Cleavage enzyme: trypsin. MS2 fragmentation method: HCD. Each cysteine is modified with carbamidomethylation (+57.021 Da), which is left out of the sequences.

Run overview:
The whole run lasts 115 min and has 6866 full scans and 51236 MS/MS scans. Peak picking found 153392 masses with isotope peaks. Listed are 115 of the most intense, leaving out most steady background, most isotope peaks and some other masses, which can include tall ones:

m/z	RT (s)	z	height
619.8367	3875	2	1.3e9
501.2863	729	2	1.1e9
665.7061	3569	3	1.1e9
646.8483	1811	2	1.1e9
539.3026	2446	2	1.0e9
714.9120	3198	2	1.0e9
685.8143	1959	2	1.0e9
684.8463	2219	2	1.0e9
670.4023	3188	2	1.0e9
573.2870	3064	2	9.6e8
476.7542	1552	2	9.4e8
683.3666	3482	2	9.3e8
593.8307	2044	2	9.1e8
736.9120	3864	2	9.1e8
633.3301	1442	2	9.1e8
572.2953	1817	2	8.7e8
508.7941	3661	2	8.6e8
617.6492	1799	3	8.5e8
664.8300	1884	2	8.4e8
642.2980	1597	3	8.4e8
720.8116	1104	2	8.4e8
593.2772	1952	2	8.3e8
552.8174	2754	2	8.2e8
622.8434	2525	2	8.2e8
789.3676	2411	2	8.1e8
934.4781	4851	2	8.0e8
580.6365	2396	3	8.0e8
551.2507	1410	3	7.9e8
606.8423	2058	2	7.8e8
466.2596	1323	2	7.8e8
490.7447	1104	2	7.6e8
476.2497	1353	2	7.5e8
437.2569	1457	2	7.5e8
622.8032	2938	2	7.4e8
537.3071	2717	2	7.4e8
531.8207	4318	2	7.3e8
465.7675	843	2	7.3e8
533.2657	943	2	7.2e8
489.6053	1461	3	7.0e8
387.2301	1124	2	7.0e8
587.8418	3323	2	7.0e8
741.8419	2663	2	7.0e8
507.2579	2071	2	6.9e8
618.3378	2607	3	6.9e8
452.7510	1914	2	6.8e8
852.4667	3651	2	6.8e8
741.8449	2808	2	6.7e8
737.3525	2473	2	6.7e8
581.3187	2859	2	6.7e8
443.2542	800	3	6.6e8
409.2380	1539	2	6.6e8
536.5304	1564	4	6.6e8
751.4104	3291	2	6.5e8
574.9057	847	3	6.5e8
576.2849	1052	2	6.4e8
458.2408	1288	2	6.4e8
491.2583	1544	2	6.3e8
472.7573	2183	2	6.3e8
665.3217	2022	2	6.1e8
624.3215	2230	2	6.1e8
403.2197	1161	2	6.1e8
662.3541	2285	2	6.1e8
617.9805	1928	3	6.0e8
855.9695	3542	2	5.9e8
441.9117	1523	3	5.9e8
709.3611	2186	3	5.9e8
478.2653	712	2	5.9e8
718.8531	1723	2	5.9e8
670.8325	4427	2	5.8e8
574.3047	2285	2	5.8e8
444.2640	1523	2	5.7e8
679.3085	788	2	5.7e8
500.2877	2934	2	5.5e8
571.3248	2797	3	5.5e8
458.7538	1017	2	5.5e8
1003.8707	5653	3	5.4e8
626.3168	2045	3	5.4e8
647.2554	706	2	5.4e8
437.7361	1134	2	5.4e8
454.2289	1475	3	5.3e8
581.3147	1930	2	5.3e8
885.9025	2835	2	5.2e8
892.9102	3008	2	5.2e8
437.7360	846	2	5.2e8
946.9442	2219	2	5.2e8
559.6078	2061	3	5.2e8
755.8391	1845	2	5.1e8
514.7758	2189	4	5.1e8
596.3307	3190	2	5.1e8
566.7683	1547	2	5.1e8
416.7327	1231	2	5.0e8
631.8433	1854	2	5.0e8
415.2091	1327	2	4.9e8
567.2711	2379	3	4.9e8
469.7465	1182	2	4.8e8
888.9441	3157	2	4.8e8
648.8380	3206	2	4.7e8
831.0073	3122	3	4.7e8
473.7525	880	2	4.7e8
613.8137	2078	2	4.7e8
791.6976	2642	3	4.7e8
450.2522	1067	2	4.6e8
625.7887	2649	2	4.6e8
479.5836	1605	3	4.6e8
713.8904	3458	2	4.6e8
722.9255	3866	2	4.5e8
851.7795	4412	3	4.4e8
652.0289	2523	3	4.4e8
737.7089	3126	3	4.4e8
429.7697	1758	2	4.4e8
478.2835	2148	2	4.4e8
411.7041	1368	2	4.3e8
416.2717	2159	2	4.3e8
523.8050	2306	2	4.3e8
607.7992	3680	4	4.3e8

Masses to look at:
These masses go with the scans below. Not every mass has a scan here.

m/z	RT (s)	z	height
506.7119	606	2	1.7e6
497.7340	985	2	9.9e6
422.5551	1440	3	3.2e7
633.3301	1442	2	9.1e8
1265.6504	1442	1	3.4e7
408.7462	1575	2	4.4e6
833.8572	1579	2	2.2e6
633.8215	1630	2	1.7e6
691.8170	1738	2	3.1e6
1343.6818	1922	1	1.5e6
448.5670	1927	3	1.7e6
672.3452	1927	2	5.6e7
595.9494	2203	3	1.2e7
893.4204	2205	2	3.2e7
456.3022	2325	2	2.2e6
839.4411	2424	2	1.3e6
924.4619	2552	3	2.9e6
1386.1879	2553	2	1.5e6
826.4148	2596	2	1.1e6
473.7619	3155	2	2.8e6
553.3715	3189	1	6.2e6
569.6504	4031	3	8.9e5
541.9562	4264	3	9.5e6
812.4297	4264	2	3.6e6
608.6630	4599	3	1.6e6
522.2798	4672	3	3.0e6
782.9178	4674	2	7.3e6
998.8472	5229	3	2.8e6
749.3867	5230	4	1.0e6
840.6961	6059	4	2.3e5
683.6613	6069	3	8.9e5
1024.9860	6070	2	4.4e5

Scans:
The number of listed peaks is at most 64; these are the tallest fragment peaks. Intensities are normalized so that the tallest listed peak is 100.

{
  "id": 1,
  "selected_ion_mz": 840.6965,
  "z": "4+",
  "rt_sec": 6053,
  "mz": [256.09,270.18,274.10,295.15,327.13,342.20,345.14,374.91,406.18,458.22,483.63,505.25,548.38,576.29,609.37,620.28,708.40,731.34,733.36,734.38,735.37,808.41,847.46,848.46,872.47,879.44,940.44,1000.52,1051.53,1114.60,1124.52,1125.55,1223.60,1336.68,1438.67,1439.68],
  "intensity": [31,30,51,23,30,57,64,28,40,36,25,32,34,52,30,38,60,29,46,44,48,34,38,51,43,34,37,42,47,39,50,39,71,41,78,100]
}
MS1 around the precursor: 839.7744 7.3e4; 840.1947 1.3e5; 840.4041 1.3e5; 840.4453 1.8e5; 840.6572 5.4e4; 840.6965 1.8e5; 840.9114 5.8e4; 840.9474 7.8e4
Peptide: unidentified

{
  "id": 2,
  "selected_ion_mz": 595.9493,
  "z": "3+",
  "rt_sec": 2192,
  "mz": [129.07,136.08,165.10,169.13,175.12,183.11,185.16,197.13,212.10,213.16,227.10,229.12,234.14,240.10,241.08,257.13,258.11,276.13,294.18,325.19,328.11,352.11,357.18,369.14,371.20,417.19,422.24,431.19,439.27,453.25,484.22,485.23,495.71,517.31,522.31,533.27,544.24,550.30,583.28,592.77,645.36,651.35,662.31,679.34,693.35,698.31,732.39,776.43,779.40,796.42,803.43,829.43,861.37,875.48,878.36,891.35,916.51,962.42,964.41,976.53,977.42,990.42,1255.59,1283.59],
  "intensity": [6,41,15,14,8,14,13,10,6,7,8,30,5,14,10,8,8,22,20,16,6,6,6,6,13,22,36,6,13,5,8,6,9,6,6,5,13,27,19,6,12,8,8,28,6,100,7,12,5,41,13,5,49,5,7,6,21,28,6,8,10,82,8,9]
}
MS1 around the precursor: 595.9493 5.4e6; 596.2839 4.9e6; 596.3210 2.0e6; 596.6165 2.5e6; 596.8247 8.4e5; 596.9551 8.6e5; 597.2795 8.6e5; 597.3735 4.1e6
Peptide: VDRPDDYEPPVQQEV (high)
Fragment ions:
136.08,imm. Y
169.13,internal PV-CO
197.13,internal PV
227.10,internal EP
229.12,y2-H2O+
240.10,internal QE-H2O
257.13,internal QQ
258.11,internal QE
294.18,internal PPV
325.19,internal PVQ
328.11,internal PDD
357.18,y3-H2O+
371.20,b3+
422.24,internal PPVQ
431.19,b7++
453.25,internal PVQQ
484.22,internal DRPD
485.23,y4-H2O+
495.71,b8++
544.24,b9++
550.30,internal PPVQQ
583.28,b5+
592.77,b10++
679.34,internal PPVQQE
698.31,b6+
779.40,y7-NH3+
796.42,y7+
861.37,b7+
962.42,a8+
990.42,b8+
1255.59,a11+
1283.59,b11+

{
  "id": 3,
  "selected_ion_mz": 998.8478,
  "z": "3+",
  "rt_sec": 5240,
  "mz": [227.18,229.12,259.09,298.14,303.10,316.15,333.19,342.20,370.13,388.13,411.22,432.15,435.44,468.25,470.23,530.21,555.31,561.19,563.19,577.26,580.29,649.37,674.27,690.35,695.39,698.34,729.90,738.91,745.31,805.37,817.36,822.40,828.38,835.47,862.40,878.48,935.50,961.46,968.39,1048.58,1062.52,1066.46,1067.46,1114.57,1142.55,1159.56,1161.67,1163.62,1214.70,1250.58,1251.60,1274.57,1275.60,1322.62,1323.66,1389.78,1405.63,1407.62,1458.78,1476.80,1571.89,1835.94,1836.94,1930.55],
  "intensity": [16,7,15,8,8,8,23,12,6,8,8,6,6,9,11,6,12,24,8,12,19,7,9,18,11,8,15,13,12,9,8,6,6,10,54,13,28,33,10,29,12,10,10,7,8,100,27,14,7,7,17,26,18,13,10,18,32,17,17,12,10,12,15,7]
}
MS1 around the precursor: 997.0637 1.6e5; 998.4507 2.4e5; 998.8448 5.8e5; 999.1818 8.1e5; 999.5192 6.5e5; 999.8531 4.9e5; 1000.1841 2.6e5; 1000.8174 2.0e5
Peptide: LLDNVSVHGILLDSIMDPTVGDLDEWK (high)
Fragment ions:
227.18,b2+
229.12,internal LD
298.14,internal LDS-H2O
316.15,internal LDS
333.19,y2+
342.20,b3+
468.25,b9++
470.23,internal PTVGD
555.31,b5+
577.26,y4+
580.29,y10++
690.35,y5+
695.39,b13++
729.90,b14-H2O++
738.91,b14++
805.37,y6+
862.40,y7+
878.48,b8+
935.50,b9+
961.46,y8+
1048.58,b10+
1062.52,y9+
1142.55,y10-NH3+
1159.56,y10+
1161.67,b11+
1274.57,y11+
1389.78,b13+
1405.63,y12+
1458.78,b14-H2O+
1476.80,b14+
1571.89,b15-H2O+
1835.94,b17+
1836.94,b17+ M+1

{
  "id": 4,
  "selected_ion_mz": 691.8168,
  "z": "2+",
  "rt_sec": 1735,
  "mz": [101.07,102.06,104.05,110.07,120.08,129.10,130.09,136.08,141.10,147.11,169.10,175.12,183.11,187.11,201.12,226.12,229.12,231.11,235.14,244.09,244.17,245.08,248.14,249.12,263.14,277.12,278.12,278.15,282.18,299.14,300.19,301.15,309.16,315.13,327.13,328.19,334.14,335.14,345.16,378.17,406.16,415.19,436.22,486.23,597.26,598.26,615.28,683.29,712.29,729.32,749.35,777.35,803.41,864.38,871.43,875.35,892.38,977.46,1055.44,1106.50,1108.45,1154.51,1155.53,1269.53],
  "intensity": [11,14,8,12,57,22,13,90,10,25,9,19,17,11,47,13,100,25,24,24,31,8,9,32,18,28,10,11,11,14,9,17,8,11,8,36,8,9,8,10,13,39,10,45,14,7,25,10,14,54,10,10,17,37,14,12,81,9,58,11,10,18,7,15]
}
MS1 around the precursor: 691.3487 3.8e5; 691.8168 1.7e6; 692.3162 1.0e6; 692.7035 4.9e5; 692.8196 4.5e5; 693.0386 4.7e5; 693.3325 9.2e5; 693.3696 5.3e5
Peptide: FEEISSCHFAR (high)
Fragment ions:
102.06,imm. E
110.07,imm. H
120.08,imm. F
175.12,y1+
249.12,a2+
277.12,b2+
378.17,a3+
406.16,b3+
683.29,precursor-NH3++
777.35,y6+
864.38,y7+
977.46,y8+
1106.50,y9+

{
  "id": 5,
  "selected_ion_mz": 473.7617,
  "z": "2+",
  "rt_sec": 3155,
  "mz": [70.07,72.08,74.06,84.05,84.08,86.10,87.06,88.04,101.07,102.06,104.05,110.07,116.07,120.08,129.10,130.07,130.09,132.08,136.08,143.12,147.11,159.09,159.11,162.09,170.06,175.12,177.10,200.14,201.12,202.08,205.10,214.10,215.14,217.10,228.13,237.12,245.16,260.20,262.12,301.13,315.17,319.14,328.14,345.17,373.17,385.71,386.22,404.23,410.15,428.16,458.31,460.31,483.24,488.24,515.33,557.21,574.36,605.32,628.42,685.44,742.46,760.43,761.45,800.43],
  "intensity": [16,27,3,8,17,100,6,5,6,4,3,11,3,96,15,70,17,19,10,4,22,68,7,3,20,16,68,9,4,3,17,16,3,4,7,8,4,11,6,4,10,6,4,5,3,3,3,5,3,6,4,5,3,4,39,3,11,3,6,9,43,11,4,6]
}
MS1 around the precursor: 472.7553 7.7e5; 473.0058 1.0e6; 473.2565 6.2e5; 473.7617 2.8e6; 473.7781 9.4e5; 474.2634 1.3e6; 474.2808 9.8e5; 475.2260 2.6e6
Peptide: WWNSLIK (high)
Fragment ions:
84.08,imm. K-NH3
86.10,imm. L/I
87.06,imm. N
129.10,y1-H2O+
130.09,y1-NH3+
147.11,y1+
159.09,imm. W
260.20,y2+
315.17,internal NSL
345.17,a2+
373.17,b2+
460.31,y4+
557.21,b4-NH3+
574.36,y5+
760.43,y6+
Probable co-eluting peptide: GFGGIGGLLR (2+), giving y1+ 175.12, b2+ 205.10, b3+ 262.12, b4+ 319.14, y4+ 458.31, y5+ 515.33, y6+ 628.42, y7+ 685.44, y8+ 742.46

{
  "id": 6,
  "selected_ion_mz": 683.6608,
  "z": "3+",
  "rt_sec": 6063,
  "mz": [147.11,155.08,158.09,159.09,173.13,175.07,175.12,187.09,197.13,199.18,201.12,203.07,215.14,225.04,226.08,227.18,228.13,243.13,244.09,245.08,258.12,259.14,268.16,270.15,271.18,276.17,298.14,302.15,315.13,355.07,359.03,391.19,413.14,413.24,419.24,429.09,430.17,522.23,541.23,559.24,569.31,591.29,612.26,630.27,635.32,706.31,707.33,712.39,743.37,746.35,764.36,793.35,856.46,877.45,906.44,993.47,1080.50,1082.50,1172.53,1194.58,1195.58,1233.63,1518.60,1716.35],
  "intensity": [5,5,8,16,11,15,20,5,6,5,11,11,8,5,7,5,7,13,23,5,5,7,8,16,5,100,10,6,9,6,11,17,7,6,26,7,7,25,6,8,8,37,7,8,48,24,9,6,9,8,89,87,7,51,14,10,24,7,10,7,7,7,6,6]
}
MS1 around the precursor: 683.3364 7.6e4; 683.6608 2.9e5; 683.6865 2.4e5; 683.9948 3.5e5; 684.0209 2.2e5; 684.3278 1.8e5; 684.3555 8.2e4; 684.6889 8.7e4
Peptide: DSLNEAWENLLELMDTR (high)
Fragment ions:
158.09,y1-NH3+
159.09,imm. W
173.13,internal SL-CO
175.07,a2+
175.12,y1+
199.18,internal LL-CO
201.12,internal SL
203.07,b2+
215.14,internal LE-CO
226.08,internal NE-H2O
227.18,internal LL
228.13,internal LN
243.13,internal LE
244.09,internal NE
258.12,internal AW
259.14,y2-NH3+
276.17,y2+
298.14,b3-H2O+
315.13,internal NEA
391.19,y3+
430.17,internal WEN
522.23,y4+
541.23,b5-H2O+
559.24,b5+
612.26,b6-H2O+
630.27,b6+
635.32,y5+
746.35,y6-H2O+
764.36,y6+
877.45,y7+
1172.53,b10+
1233.63,y10+
Probable co-eluting peptide: SSLGPLGMLLSSLSDGDMIR (3+), giving y3+ 419.24, y5+ 591.29, b8+ 743.37, y7+ 793.35, b9+ 856.46, y8+ 906.44, y9+ 993.47, y10+ 1080.50

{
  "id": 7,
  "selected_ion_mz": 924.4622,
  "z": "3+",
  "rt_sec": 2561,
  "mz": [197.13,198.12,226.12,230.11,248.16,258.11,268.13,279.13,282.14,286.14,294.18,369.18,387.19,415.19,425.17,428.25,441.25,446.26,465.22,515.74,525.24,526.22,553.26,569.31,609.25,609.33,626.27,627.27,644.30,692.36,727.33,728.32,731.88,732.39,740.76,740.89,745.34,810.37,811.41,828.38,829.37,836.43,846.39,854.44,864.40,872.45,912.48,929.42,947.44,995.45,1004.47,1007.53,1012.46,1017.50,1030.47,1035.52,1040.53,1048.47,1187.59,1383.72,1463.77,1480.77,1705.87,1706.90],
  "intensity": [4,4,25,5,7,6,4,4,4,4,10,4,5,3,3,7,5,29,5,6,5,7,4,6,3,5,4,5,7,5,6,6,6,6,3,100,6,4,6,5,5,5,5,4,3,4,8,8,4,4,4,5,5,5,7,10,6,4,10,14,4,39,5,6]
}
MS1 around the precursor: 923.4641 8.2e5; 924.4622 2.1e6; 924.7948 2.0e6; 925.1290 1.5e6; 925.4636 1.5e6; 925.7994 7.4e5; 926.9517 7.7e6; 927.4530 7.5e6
Peptide: QETTTTTTTTPQPPVFQTTTYPTTK (high)
Fragment ions:
197.13,internal PV
198.12,internal PQ-CO
226.12,internal PQ
230.11,a2+
248.16,y2+
258.11,b2+
294.18,internal PPV
428.25,y4-H2O+
441.25,internal PPVF
446.26,y4+
569.31,internal PPVFQ
609.33,y5+
692.36,y12++
731.88,y13-H2O++
732.39,y13-H2O++ M+1
740.89,y13++
745.34,b7-H2O+
811.41,y7+
846.39,b8-H2O+
864.40,b8+
947.44,b9-H2O+
1040.53,y9+
1048.47,b10-H2O+
1187.59,y10+
1383.72,y12+
1480.77,y13+
1705.87,y15+

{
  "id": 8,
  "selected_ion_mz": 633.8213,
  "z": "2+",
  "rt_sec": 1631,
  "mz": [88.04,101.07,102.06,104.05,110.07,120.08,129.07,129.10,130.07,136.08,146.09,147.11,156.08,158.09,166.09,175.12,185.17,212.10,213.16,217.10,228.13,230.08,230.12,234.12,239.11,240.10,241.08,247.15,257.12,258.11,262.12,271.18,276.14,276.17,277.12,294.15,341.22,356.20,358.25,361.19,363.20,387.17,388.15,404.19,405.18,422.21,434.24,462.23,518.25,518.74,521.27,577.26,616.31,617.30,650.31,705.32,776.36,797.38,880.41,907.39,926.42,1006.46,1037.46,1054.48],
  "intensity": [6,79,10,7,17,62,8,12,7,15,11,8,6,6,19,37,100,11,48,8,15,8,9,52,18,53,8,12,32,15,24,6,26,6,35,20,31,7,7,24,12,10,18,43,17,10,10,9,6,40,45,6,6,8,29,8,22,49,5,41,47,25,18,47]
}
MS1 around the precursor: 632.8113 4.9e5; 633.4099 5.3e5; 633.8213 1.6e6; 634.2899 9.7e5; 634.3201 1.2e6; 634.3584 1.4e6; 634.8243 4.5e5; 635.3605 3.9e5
Peptide: LVQQ[+0.9840]FESASTR (high)
Fragment ions:
101.07,imm. Q
102.06,imm. E
120.08,imm. F
158.09,y1-NH3+
175.12,y1+
185.17,a2+
213.16,b2+
228.13,internal VQ
230.12,internal QQ[+0.9840]-CO
258.11,internal QQ[+0.9840]
276.17,y2+
277.12,internal Q[+0.9840]F
341.22,b3+
363.20,y3+
405.18,internal QQ[+0.9840]F
434.24,y4+
518.74,y9-H2O++
521.27,y5+
650.31,y6+
797.38,y7+
926.42,y8+
1037.46,y9-NH3+
1054.48,y9+

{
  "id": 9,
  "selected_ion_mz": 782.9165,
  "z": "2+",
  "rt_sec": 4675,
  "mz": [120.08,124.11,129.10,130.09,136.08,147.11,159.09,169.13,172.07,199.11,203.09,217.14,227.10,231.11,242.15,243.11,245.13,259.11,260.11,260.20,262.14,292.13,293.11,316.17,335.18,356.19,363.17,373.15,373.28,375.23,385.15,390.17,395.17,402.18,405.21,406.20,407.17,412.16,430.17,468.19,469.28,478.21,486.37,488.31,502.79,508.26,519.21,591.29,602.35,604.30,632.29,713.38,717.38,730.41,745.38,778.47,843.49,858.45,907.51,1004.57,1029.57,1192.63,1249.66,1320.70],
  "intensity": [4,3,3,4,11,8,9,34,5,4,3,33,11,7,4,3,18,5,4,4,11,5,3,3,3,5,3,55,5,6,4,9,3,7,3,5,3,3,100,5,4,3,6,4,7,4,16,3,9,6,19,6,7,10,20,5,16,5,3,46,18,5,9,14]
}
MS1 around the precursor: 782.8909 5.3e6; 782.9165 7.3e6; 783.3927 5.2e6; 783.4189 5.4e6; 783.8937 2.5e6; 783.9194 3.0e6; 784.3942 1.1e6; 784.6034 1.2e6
Peptide: LMAGYWLQNLIDK (high)
Fragment ions:
129.10,y1-H2O+
130.09,y1-NH3+
136.08,imm. Y
147.11,y1+
159.09,imm. W
217.14,a2+
245.13,b2+
260.11,internal MAG
262.14,y2+
292.13,internal AGY
316.17,b3+
375.23,y3+
469.28,internal LQNL
478.21,internal AGYW
488.31,y4+
591.29,internal YWLQ
602.35,y5+
713.38,y6-NH3+
730.41,y6+
843.49,y7+
1029.57,y8+
1192.63,y9+
1249.66,y10+
1320.70,y11+

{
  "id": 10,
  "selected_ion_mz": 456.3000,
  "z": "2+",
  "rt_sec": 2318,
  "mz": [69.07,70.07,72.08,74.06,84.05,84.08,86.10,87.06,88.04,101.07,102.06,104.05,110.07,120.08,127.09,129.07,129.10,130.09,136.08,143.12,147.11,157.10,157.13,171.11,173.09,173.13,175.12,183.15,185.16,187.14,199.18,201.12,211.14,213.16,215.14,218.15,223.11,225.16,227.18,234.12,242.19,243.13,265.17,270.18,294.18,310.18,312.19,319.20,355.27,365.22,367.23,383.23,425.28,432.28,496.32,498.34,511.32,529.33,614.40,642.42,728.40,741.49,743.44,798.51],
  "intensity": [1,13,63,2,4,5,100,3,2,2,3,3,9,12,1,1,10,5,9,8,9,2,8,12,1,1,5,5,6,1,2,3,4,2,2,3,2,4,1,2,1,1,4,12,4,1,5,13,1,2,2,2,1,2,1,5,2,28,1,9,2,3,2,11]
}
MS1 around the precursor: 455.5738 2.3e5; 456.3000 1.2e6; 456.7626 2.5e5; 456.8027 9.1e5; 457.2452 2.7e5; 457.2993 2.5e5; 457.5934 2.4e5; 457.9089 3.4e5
Peptide: LGVLPITAK (high)
Fragment ions:
70.07,imm. P
72.08,imm. V
74.06,imm. T
84.08,imm. K-NH3
86.10,imm. L/I
129.10,y1-H2O+
130.09,y1-NH3+
143.12,a2+
147.11,y1+
157.10,internal GV
171.11,b2+
173.09,internal TA
183.15,internal LP-CO
185.16,internal VL-CO
187.14,internal IT-CO
201.12,y2-NH3+
211.14,internal LP
213.16,internal VL
215.14,internal IT
218.15,y2+
242.19,a3+
265.17,y5++
270.18,b3+
294.18,internal PIT-H2O
312.19,internal PIT
319.20,y3+
367.23,internal GVLP
383.23,internal PITA
425.28,internal LPIT
432.28,y4+
511.32,y5-H2O+
529.33,y5+
642.42,y6+
741.49,y7+
798.51,y8+

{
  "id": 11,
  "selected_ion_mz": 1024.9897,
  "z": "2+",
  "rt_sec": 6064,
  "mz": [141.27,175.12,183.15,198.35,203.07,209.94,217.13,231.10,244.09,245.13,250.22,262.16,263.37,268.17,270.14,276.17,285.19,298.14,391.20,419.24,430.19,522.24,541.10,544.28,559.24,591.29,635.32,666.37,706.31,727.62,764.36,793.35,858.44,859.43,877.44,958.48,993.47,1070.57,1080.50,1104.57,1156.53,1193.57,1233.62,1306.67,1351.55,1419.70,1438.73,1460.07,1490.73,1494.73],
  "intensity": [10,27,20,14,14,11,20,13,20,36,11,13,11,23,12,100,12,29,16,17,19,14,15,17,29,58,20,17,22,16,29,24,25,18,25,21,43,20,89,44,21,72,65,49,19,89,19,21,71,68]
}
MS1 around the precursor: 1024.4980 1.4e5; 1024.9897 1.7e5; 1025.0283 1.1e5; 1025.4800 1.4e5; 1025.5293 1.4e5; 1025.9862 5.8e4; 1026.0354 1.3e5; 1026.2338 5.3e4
Same neutral mass as scan 6, at another charge and at about the same time. The peaks in common include scan 6's y1+, y2+, y3+, y4+, y5+, y6+, y7+ and y10+.
Peptide: DSLNEAWENLLELMDTR (high)
Fragment ions:
175.12,y1+
203.07,b2+
244.09,internal NE
276.17,y2+
298.14,b3-H2O+
391.20,y3+
430.19,b4+
522.24,y4+
544.28,y9-NH3++
559.24,b5+
635.32,y5+
764.36,y6+
859.43,y7-H2O+
877.44,y7+
1104.57,y9+
1233.62,y10+
1419.70,y11+
1490.73,y12+
Probable co-eluting peptide: SSLGPLGMLLSSLSDGDMIR (2+), giving y3+ 419.24, y5+ 591.29, y7+ 793.35, y9+ 993.47, y10+ 1080.50, y12+ 1306.67, y14+ 1494.73

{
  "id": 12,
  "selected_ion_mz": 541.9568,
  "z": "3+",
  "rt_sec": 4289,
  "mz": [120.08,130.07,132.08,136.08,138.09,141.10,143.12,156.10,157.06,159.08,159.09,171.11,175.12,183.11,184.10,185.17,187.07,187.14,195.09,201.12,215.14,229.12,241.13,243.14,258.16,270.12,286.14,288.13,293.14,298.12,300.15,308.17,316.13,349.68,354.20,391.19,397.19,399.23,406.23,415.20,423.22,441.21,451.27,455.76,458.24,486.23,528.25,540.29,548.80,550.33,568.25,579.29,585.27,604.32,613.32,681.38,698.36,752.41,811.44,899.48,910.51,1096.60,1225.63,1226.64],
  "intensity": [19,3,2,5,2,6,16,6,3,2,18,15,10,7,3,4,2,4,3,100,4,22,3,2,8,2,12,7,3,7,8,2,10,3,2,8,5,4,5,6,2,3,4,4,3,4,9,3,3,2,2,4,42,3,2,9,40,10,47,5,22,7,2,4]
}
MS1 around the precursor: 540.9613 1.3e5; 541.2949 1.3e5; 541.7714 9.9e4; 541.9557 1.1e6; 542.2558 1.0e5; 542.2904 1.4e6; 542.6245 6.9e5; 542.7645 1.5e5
Peptide: DLGLEWVILGHSER (high)
Fragment ions:
143.12,internal LG-CO
159.09,imm. W
171.11,internal LG
175.12,y1+
195.09,internal GH
201.12,a2+
215.14,internal LE-CO
229.12,b2+
243.14,internal LE
286.14,b3+
288.13,internal EW-CO
293.14,y5++
298.12,internal EW-H2O
300.15,internal GLE
308.17,internal LGH
316.13,internal EW
349.68,y6++
391.19,y3+
397.19,internal EWV-H2O
406.23,y7++
415.20,internal EWV
455.76,y8++
486.23,internal GLEW
528.25,y4+
540.29,y9-NH3++
548.80,y9++
568.25,y5-NH3+
585.27,y5+
604.32,y10-H2O++
613.32,y10++
698.36,y6+
811.44,y7+
910.51,y8+
1096.60,b10+
1225.63,y10+

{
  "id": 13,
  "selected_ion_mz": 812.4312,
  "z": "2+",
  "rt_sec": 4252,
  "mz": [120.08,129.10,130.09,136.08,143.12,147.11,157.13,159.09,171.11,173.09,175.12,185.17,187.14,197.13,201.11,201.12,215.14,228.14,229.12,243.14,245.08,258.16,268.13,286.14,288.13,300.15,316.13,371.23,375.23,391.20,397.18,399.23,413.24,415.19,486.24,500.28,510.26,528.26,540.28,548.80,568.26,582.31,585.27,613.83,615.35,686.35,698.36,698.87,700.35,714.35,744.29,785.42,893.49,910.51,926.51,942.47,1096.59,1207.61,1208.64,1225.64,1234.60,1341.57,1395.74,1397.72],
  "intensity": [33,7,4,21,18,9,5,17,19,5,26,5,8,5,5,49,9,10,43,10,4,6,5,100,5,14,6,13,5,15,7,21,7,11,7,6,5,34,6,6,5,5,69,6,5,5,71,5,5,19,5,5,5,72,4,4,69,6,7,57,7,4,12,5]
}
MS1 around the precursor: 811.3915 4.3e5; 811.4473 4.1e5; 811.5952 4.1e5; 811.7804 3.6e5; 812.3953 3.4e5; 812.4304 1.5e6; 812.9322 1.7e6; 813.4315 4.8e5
Same neutral mass as scan 12, in a different charge state. The peaks in common include that scan's b3+, y1+, y3+, y5+, y6+, y8+, y9++ and y10+.
Peptide: DLGLEWVILGHSER (high)
Fragment ions:
143.12,internal LG-CO
159.09,imm. W
171.11,internal LG
175.12,y1+
201.12,a2+
215.14,internal LE-CO
229.12,b2+
243.14,internal LE
268.13,b3-H2O+
286.14,b3+
288.13,internal EW-CO
300.15,internal GLE
316.13,internal EW
371.23,a4+
391.20,y3+
399.23,b4+
413.24,internal LGLE
486.24,internal GLEW
540.28,y9-NH3++
548.80,y9++
585.27,y5+
686.35,a6+
698.36,y6+
714.35,b6+
893.49,y8-NH3+
910.51,y8+
926.51,b8+
1225.64,y10+
1395.74,y12+

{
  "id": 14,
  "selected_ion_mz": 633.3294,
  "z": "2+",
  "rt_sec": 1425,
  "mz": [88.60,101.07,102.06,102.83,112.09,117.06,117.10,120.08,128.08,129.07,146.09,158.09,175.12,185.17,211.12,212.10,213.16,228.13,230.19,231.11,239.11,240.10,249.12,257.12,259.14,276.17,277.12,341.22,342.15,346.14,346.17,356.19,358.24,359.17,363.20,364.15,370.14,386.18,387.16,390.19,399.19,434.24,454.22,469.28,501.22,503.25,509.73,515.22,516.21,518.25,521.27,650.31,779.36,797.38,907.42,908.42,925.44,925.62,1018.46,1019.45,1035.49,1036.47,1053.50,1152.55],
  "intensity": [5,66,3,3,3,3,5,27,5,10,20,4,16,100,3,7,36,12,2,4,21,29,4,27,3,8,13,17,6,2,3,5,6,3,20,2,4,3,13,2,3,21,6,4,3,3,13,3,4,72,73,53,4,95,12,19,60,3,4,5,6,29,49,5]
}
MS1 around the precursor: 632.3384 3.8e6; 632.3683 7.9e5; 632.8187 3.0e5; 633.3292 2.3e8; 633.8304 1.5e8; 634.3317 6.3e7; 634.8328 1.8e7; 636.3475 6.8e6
Relative to scan 8, the neutral mass is about 0.98 Da lighter. Recurring here: scan 8's b3+, y1+, y2+, y3+, y4+, y5+, y6+ and y7+. Moved by the same mass: that scan's y8+ to 925.44, y9+ to 1053.50.
Peptide: LVQQFESASTR (high)
Fragment ions:
101.07,imm. Q
102.06,imm. E
112.09,imm. R-NH3
120.08,imm. F
158.09,y1-NH3+
175.12,y1+
185.17,a2+
213.16,b2+
228.13,internal VQ
249.12,internal FE-CO
257.12,internal QQ
259.14,y2-NH3+
276.17,y2+
277.12,internal FE
341.22,b3+
346.14,internal FES-H2O
346.17,y3-NH3+
356.19,internal VQQ
363.20,y3+
364.15,internal FES
390.19,y7-H2O++
399.19,y7++
434.24,y4+
454.22,y8-H2O++
469.28,b4+
503.25,y5-H2O+
518.25,y9-H2O++
521.27,y5+
650.31,y6+
779.36,y7-H2O+
797.38,y7+
907.42,y8-H2O+
908.42,y8-NH3+
925.44,y8+
1035.49,y9-H2O+
1036.47,y9-NH3+
1053.50,y9+
1152.55,y10+

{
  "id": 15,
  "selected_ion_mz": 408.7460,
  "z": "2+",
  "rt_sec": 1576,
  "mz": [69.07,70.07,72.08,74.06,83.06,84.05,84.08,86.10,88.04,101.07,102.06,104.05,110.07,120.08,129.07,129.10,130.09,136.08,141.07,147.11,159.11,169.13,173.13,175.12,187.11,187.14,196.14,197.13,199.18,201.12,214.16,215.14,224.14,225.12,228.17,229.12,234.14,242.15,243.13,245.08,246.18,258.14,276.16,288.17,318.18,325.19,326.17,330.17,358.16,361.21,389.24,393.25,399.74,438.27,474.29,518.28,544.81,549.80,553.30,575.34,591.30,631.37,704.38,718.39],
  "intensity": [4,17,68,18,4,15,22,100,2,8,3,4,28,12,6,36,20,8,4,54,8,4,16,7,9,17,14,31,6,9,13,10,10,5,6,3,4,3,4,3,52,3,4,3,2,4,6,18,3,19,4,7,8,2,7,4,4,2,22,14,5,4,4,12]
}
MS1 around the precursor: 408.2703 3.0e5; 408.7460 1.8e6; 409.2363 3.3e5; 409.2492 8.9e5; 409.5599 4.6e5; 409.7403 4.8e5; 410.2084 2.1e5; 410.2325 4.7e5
Peptide: QLTIDVK (high)
Fragment ions:
72.08,imm. V
74.06,imm. T
84.05,imm. Q-NH3
84.08,imm. K-NH3
86.10,imm. L/I
88.04,imm. D
101.07,a1+
129.10,y1-H2O+
130.09,y1-NH3+
147.11,y1+
187.14,internal LT-CO
197.13,internal LT-H2O
201.12,internal ID-CO
214.16,a2+
215.14,internal LT
224.14,b2-H2O+
225.12,b2-NH3+
228.17,y2-H2O+
229.12,internal ID
242.15,b2+
246.18,y2+
288.17,y5++
325.19,b3-H2O+
326.17,b3-NH3+
330.17,internal TID
361.21,y3+
399.74,precursor-H2O++
438.27,b4-H2O+
474.29,y4+
553.30,b5-H2O+
575.34,y5+

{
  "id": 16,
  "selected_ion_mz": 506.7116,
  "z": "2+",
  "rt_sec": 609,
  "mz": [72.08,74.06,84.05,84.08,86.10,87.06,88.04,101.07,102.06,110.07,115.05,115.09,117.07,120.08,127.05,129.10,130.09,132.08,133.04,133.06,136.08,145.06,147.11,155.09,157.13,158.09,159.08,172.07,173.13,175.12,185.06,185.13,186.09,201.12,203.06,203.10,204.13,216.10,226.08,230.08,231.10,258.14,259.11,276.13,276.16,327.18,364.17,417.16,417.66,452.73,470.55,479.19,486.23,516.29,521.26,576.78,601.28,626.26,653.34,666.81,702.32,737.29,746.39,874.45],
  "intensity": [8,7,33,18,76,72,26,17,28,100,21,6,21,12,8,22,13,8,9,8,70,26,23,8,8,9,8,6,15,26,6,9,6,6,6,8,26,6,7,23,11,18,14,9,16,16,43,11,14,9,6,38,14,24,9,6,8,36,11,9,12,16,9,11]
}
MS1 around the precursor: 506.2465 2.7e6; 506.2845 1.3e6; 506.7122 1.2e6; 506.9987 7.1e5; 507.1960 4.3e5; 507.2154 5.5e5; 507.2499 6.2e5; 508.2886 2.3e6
Peptide: SGNQFDCGK (high)
Fragment ions:
84.05,imm. Q-NH3
84.08,imm. K-NH3
87.06,imm. N
88.04,imm. D
101.07,imm. Q
117.07,a2+
120.08,imm. F
127.05,b2-H2O+
129.10,y1-H2O+
130.09,y1-NH3+
133.04,imm. C(cam)
145.06,b2+
147.11,y1+
204.13,y2+
231.10,y4-H2O++
259.11,b3+
364.17,y3+
479.19,y4+
626.26,y5+
737.29,y6-NH3+

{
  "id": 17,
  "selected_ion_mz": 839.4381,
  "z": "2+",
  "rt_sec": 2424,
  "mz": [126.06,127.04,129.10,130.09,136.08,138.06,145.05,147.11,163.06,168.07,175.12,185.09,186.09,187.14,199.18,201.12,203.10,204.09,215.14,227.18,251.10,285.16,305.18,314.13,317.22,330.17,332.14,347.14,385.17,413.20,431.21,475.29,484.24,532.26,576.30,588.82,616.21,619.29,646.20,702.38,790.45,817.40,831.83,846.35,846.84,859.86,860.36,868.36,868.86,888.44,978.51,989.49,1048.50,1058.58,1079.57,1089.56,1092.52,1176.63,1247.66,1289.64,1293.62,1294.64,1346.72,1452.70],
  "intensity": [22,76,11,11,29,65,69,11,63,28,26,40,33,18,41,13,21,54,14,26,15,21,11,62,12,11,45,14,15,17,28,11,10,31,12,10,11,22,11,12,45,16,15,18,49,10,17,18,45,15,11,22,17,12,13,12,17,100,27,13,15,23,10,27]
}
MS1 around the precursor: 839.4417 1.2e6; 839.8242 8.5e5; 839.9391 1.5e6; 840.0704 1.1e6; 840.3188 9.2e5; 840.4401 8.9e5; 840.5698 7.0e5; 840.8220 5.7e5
Peptide: TTEVAPTSTPAFGLSAK (high)
Fragment ions:
129.10,y1-H2O+
130.09,y1-NH3+
147.11,y1+
185.09,b2-H2O+
201.12,y2-NH3+
203.10,b2+
305.18,y3+
314.13,b3-H2O+
330.17,internal TEV
332.14,b3+
413.20,b4-H2O+
431.21,b4+
475.29,y5+
484.24,b5-H2O+
588.82,y12++
790.45,y8+
888.44,b9+
978.51,y10+
1079.57,y11+
1176.63,y12+
1247.66,y13+
1346.72,y14+

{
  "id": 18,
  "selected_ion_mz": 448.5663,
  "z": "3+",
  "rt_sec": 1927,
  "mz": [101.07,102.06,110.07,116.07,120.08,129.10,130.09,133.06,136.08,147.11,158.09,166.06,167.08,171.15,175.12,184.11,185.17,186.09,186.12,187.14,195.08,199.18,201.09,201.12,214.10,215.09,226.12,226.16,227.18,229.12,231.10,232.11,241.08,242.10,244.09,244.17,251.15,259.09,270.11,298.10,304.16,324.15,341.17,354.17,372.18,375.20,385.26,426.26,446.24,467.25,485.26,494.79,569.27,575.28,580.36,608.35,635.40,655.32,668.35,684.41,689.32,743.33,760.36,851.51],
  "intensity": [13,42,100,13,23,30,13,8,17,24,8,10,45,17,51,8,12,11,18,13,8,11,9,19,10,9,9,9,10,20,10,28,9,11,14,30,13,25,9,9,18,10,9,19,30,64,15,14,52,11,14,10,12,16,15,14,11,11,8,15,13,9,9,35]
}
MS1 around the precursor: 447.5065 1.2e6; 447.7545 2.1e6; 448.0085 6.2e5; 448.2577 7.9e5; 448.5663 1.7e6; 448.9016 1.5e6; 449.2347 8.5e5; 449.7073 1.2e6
Peptide: EELLVANEAAER (high)
Fragment ions:
102.06,a1+
158.09,y1-NH3+
175.12,y1+
231.10,a2+
241.08,b2-H2O+
259.09,b2+
304.16,y2+
354.17,b3-H2O+
372.18,b3+
375.20,y3+
446.24,y4+
467.25,b4-H2O+
485.26,b4+
575.28,y5+
689.32,y6+
743.33,y7-NH3+
760.36,y7+

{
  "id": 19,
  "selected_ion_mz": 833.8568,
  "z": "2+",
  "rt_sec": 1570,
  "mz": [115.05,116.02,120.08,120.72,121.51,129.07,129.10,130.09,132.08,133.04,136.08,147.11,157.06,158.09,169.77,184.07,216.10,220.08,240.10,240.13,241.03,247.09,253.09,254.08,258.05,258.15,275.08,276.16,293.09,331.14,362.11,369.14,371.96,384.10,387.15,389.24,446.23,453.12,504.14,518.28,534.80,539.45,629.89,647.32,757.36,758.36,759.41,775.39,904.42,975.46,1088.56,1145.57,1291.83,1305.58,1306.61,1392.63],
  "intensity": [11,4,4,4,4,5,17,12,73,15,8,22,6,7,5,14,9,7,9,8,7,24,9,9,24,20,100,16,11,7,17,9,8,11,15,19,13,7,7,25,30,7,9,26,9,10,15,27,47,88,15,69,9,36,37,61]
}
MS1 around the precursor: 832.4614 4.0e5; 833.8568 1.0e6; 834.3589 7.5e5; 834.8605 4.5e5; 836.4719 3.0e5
Peptide: NCSCGLAEQEELEK (high)
Fragment ions:
129.10,y1-H2O+
130.09,y1-NH3+
133.04,imm. C(cam)
147.11,y1+
247.09,a2+
258.05,b2-NH3+
258.15,y2-H2O+
275.08,b2+
276.16,y2+
331.14,internal CGL
362.11,b3+
369.14,internal EQE-H2O
387.15,internal EQE
389.24,y3+
504.14,b4-H2O+
518.28,y4+
647.32,y5+
758.36,y6-NH3+
775.39,y6+
904.42,y7+
975.46,y8+
1088.56,y9+
1145.57,y10+
1305.58,y11+
1392.63,y12+

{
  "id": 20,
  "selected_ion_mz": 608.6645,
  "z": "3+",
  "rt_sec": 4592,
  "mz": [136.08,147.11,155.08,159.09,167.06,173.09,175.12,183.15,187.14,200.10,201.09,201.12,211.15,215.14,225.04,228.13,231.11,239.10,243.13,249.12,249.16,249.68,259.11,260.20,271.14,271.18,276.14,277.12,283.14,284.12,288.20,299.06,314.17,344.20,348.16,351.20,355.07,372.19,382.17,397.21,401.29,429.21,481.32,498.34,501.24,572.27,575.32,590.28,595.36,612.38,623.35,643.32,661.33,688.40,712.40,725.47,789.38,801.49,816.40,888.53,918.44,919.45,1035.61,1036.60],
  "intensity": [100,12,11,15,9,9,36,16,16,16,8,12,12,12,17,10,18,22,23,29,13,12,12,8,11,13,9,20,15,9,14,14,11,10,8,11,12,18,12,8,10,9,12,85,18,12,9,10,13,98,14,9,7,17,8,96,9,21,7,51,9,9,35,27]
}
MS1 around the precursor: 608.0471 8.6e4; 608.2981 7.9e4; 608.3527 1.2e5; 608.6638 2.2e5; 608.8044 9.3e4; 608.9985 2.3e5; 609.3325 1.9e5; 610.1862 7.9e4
Peptide: EFIEAAQFYINPILR (high)
Fragment ions:
136.08,imm. Y
173.09,internal EA-CO
175.12,y1+
183.15,internal PI-CO
200.10,internal AQ
201.09,internal EA
211.15,internal PI
215.14,internal IE-CO
228.13,internal IN
243.13,internal IE
249.12,a2+
249.68,y4++
259.11,b2-H2O+
271.14,internal AAQ
271.18,y2-NH3+
276.14,internal QF
277.12,b2+
288.20,y2+
314.17,internal IEA
372.19,b3-H2O+
401.29,y3+
481.32,y4-NH3+
498.34,y4+
501.24,b4-H2O+
572.27,b5-H2O+
590.28,b5+
595.36,y5-NH3+
612.38,y5+
643.32,b6-H2O+
661.33,b6+
725.47,y6+
789.38,b7+
888.53,y7+
918.44,b8-H2O+
919.45,b8-H2O+ M+1
1035.61,y8+

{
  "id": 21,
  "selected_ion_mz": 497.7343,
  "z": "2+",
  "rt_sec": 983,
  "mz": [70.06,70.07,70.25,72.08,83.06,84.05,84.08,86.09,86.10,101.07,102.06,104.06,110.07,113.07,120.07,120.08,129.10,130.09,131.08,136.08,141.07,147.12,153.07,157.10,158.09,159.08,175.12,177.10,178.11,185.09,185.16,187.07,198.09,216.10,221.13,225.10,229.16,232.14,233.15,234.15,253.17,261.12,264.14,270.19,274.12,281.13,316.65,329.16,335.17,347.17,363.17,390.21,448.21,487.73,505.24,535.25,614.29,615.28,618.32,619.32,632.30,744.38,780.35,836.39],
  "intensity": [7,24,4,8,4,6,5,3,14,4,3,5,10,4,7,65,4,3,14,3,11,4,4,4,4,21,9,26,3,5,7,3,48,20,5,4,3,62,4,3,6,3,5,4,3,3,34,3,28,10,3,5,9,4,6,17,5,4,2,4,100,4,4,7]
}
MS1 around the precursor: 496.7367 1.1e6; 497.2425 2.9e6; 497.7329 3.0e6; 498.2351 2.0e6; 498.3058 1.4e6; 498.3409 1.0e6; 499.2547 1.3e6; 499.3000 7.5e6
Peptide: ASGFPSTN[+0.9840]GR (high)
Fragment ions:
70.06,imm. P
120.08,imm. F
131.08,a2+
141.07,b2-H2O+
158.09,y1-NH3+
159.08,b2+
175.12,y1+
198.09,b3-H2O+
216.10,b3+
232.14,y2+
316.65,y6++
329.16,y3-H2O+
335.17,a4+
347.17,y3+
363.17,b4+
448.21,y4+
535.25,y5+
614.29,y6-H2O+
615.28,y6-NH3+
632.30,y6+
836.39,y8+

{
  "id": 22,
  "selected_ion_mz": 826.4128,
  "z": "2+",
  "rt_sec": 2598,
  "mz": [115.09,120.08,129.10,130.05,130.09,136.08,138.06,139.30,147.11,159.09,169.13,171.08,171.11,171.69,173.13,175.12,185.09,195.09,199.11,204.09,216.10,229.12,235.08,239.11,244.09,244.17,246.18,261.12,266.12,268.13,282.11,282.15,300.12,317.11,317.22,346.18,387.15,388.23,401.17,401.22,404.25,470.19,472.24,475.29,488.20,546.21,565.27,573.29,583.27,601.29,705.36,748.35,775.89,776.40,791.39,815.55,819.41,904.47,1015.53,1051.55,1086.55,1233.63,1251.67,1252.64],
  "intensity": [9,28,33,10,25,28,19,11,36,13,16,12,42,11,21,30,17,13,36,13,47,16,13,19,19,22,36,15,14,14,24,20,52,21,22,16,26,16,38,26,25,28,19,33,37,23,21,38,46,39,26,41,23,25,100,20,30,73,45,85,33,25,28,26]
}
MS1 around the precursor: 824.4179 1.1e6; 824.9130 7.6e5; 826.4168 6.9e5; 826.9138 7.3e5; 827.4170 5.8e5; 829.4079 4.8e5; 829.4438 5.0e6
Peptide: TPSDSLFISNDASAVK (high)
Fragment ions:
120.08,imm. F
129.10,y1-H2O+
130.09,y1-NH3+
147.11,y1+
171.11,a2+
185.09,internal PS
199.11,b2+
246.18,y2+
268.13,b3-H2O+
282.11,internal PSD-H2O
300.12,internal PSD
317.11,internal SND
317.22,y3+
387.15,internal PSDS
401.17,b4+
404.25,y4+
470.19,b5-H2O+
475.29,y5+
488.20,b5+
573.29,y6-NH3+
583.27,b6-H2O+
601.29,b6+
748.35,b7+
775.89,y15++
776.40,y15++ M+1
791.39,y8+
904.47,y9+
1051.55,y10+
1233.63,y12-H2O+
1251.67,y12+

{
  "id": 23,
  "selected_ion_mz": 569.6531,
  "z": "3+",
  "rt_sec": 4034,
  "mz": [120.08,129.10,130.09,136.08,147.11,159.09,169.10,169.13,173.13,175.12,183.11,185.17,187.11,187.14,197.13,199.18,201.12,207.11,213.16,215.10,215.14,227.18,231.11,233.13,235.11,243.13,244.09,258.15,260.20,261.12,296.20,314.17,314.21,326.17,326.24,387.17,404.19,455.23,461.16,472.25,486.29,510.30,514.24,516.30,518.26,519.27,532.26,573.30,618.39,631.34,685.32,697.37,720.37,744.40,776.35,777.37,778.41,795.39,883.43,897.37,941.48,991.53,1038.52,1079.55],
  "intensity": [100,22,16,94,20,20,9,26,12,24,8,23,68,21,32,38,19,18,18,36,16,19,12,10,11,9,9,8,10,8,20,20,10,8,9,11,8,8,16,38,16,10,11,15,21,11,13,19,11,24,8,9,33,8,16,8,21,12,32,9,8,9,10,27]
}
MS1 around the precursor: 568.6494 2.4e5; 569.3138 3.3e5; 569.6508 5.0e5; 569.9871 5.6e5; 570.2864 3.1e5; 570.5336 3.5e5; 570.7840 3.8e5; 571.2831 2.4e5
Peptide: LIVIETPYFLDQQK (high)
Fragment ions:
120.08,imm. F
129.10,y1-H2O+
130.09,y1-NH3+
136.08,imm. Y
147.11,y1+
199.18,a2+
227.18,b2+
258.15,y2-NH3+
326.24,b3+
518.26,y4+
631.34,y5+
778.41,y6+
941.48,y7+
1038.52,y8+

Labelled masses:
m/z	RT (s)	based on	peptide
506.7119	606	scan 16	SGNQFDCGK
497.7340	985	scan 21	ASGFPSTN[+0.9840]GR
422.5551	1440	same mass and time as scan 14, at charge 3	LVQQFESASTR
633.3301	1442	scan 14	LVQQFESASTR
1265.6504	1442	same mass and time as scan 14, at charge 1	LVQQFESASTR
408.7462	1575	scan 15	QLTIDVK
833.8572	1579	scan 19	NCSCGLAEQEELEK
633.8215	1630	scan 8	LVQQ[+0.9840]FESASTR
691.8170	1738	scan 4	FEEISSCHFAR
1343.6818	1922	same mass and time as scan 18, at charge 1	EELLVANEAAER
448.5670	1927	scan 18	EELLVANEAAER
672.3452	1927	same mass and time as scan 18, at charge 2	EELLVANEAAER
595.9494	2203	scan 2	VDRPDDYEPPVQQEV
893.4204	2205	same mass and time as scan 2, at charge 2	VDRPDDYEPPVQQEV
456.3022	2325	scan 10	LGVLPITAK
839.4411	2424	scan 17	TTEVAPTSTPAFGLSAK
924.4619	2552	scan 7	QETTTTTTTTPQPPVFQTTTYPTTK
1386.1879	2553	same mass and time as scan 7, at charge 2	QETTTTTTTTPQPPVFQTTTYPTTK
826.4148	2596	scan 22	TPSDSLFISNDASAVK
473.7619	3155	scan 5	WWNSLIK
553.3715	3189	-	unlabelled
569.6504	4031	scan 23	LIVIETPYFLDQQK
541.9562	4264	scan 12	DLGLEWVILGHSER
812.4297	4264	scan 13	DLGLEWVILGHSER
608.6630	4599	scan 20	EFIEAAQFYINPILR
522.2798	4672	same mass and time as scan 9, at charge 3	LMAGYWLQNLIDK
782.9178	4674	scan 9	LMAGYWLQNLIDK
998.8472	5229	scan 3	LLDNVSVHGILLDSIMDPTVGDLDEWK
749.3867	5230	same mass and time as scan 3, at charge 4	LLDNVSVHGILLDSIMDPTVGDLDEWK
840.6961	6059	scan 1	unlabelled
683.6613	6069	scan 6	DSLNEAWENLLELMDTR
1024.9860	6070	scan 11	DSLNEAWENLLELMDTR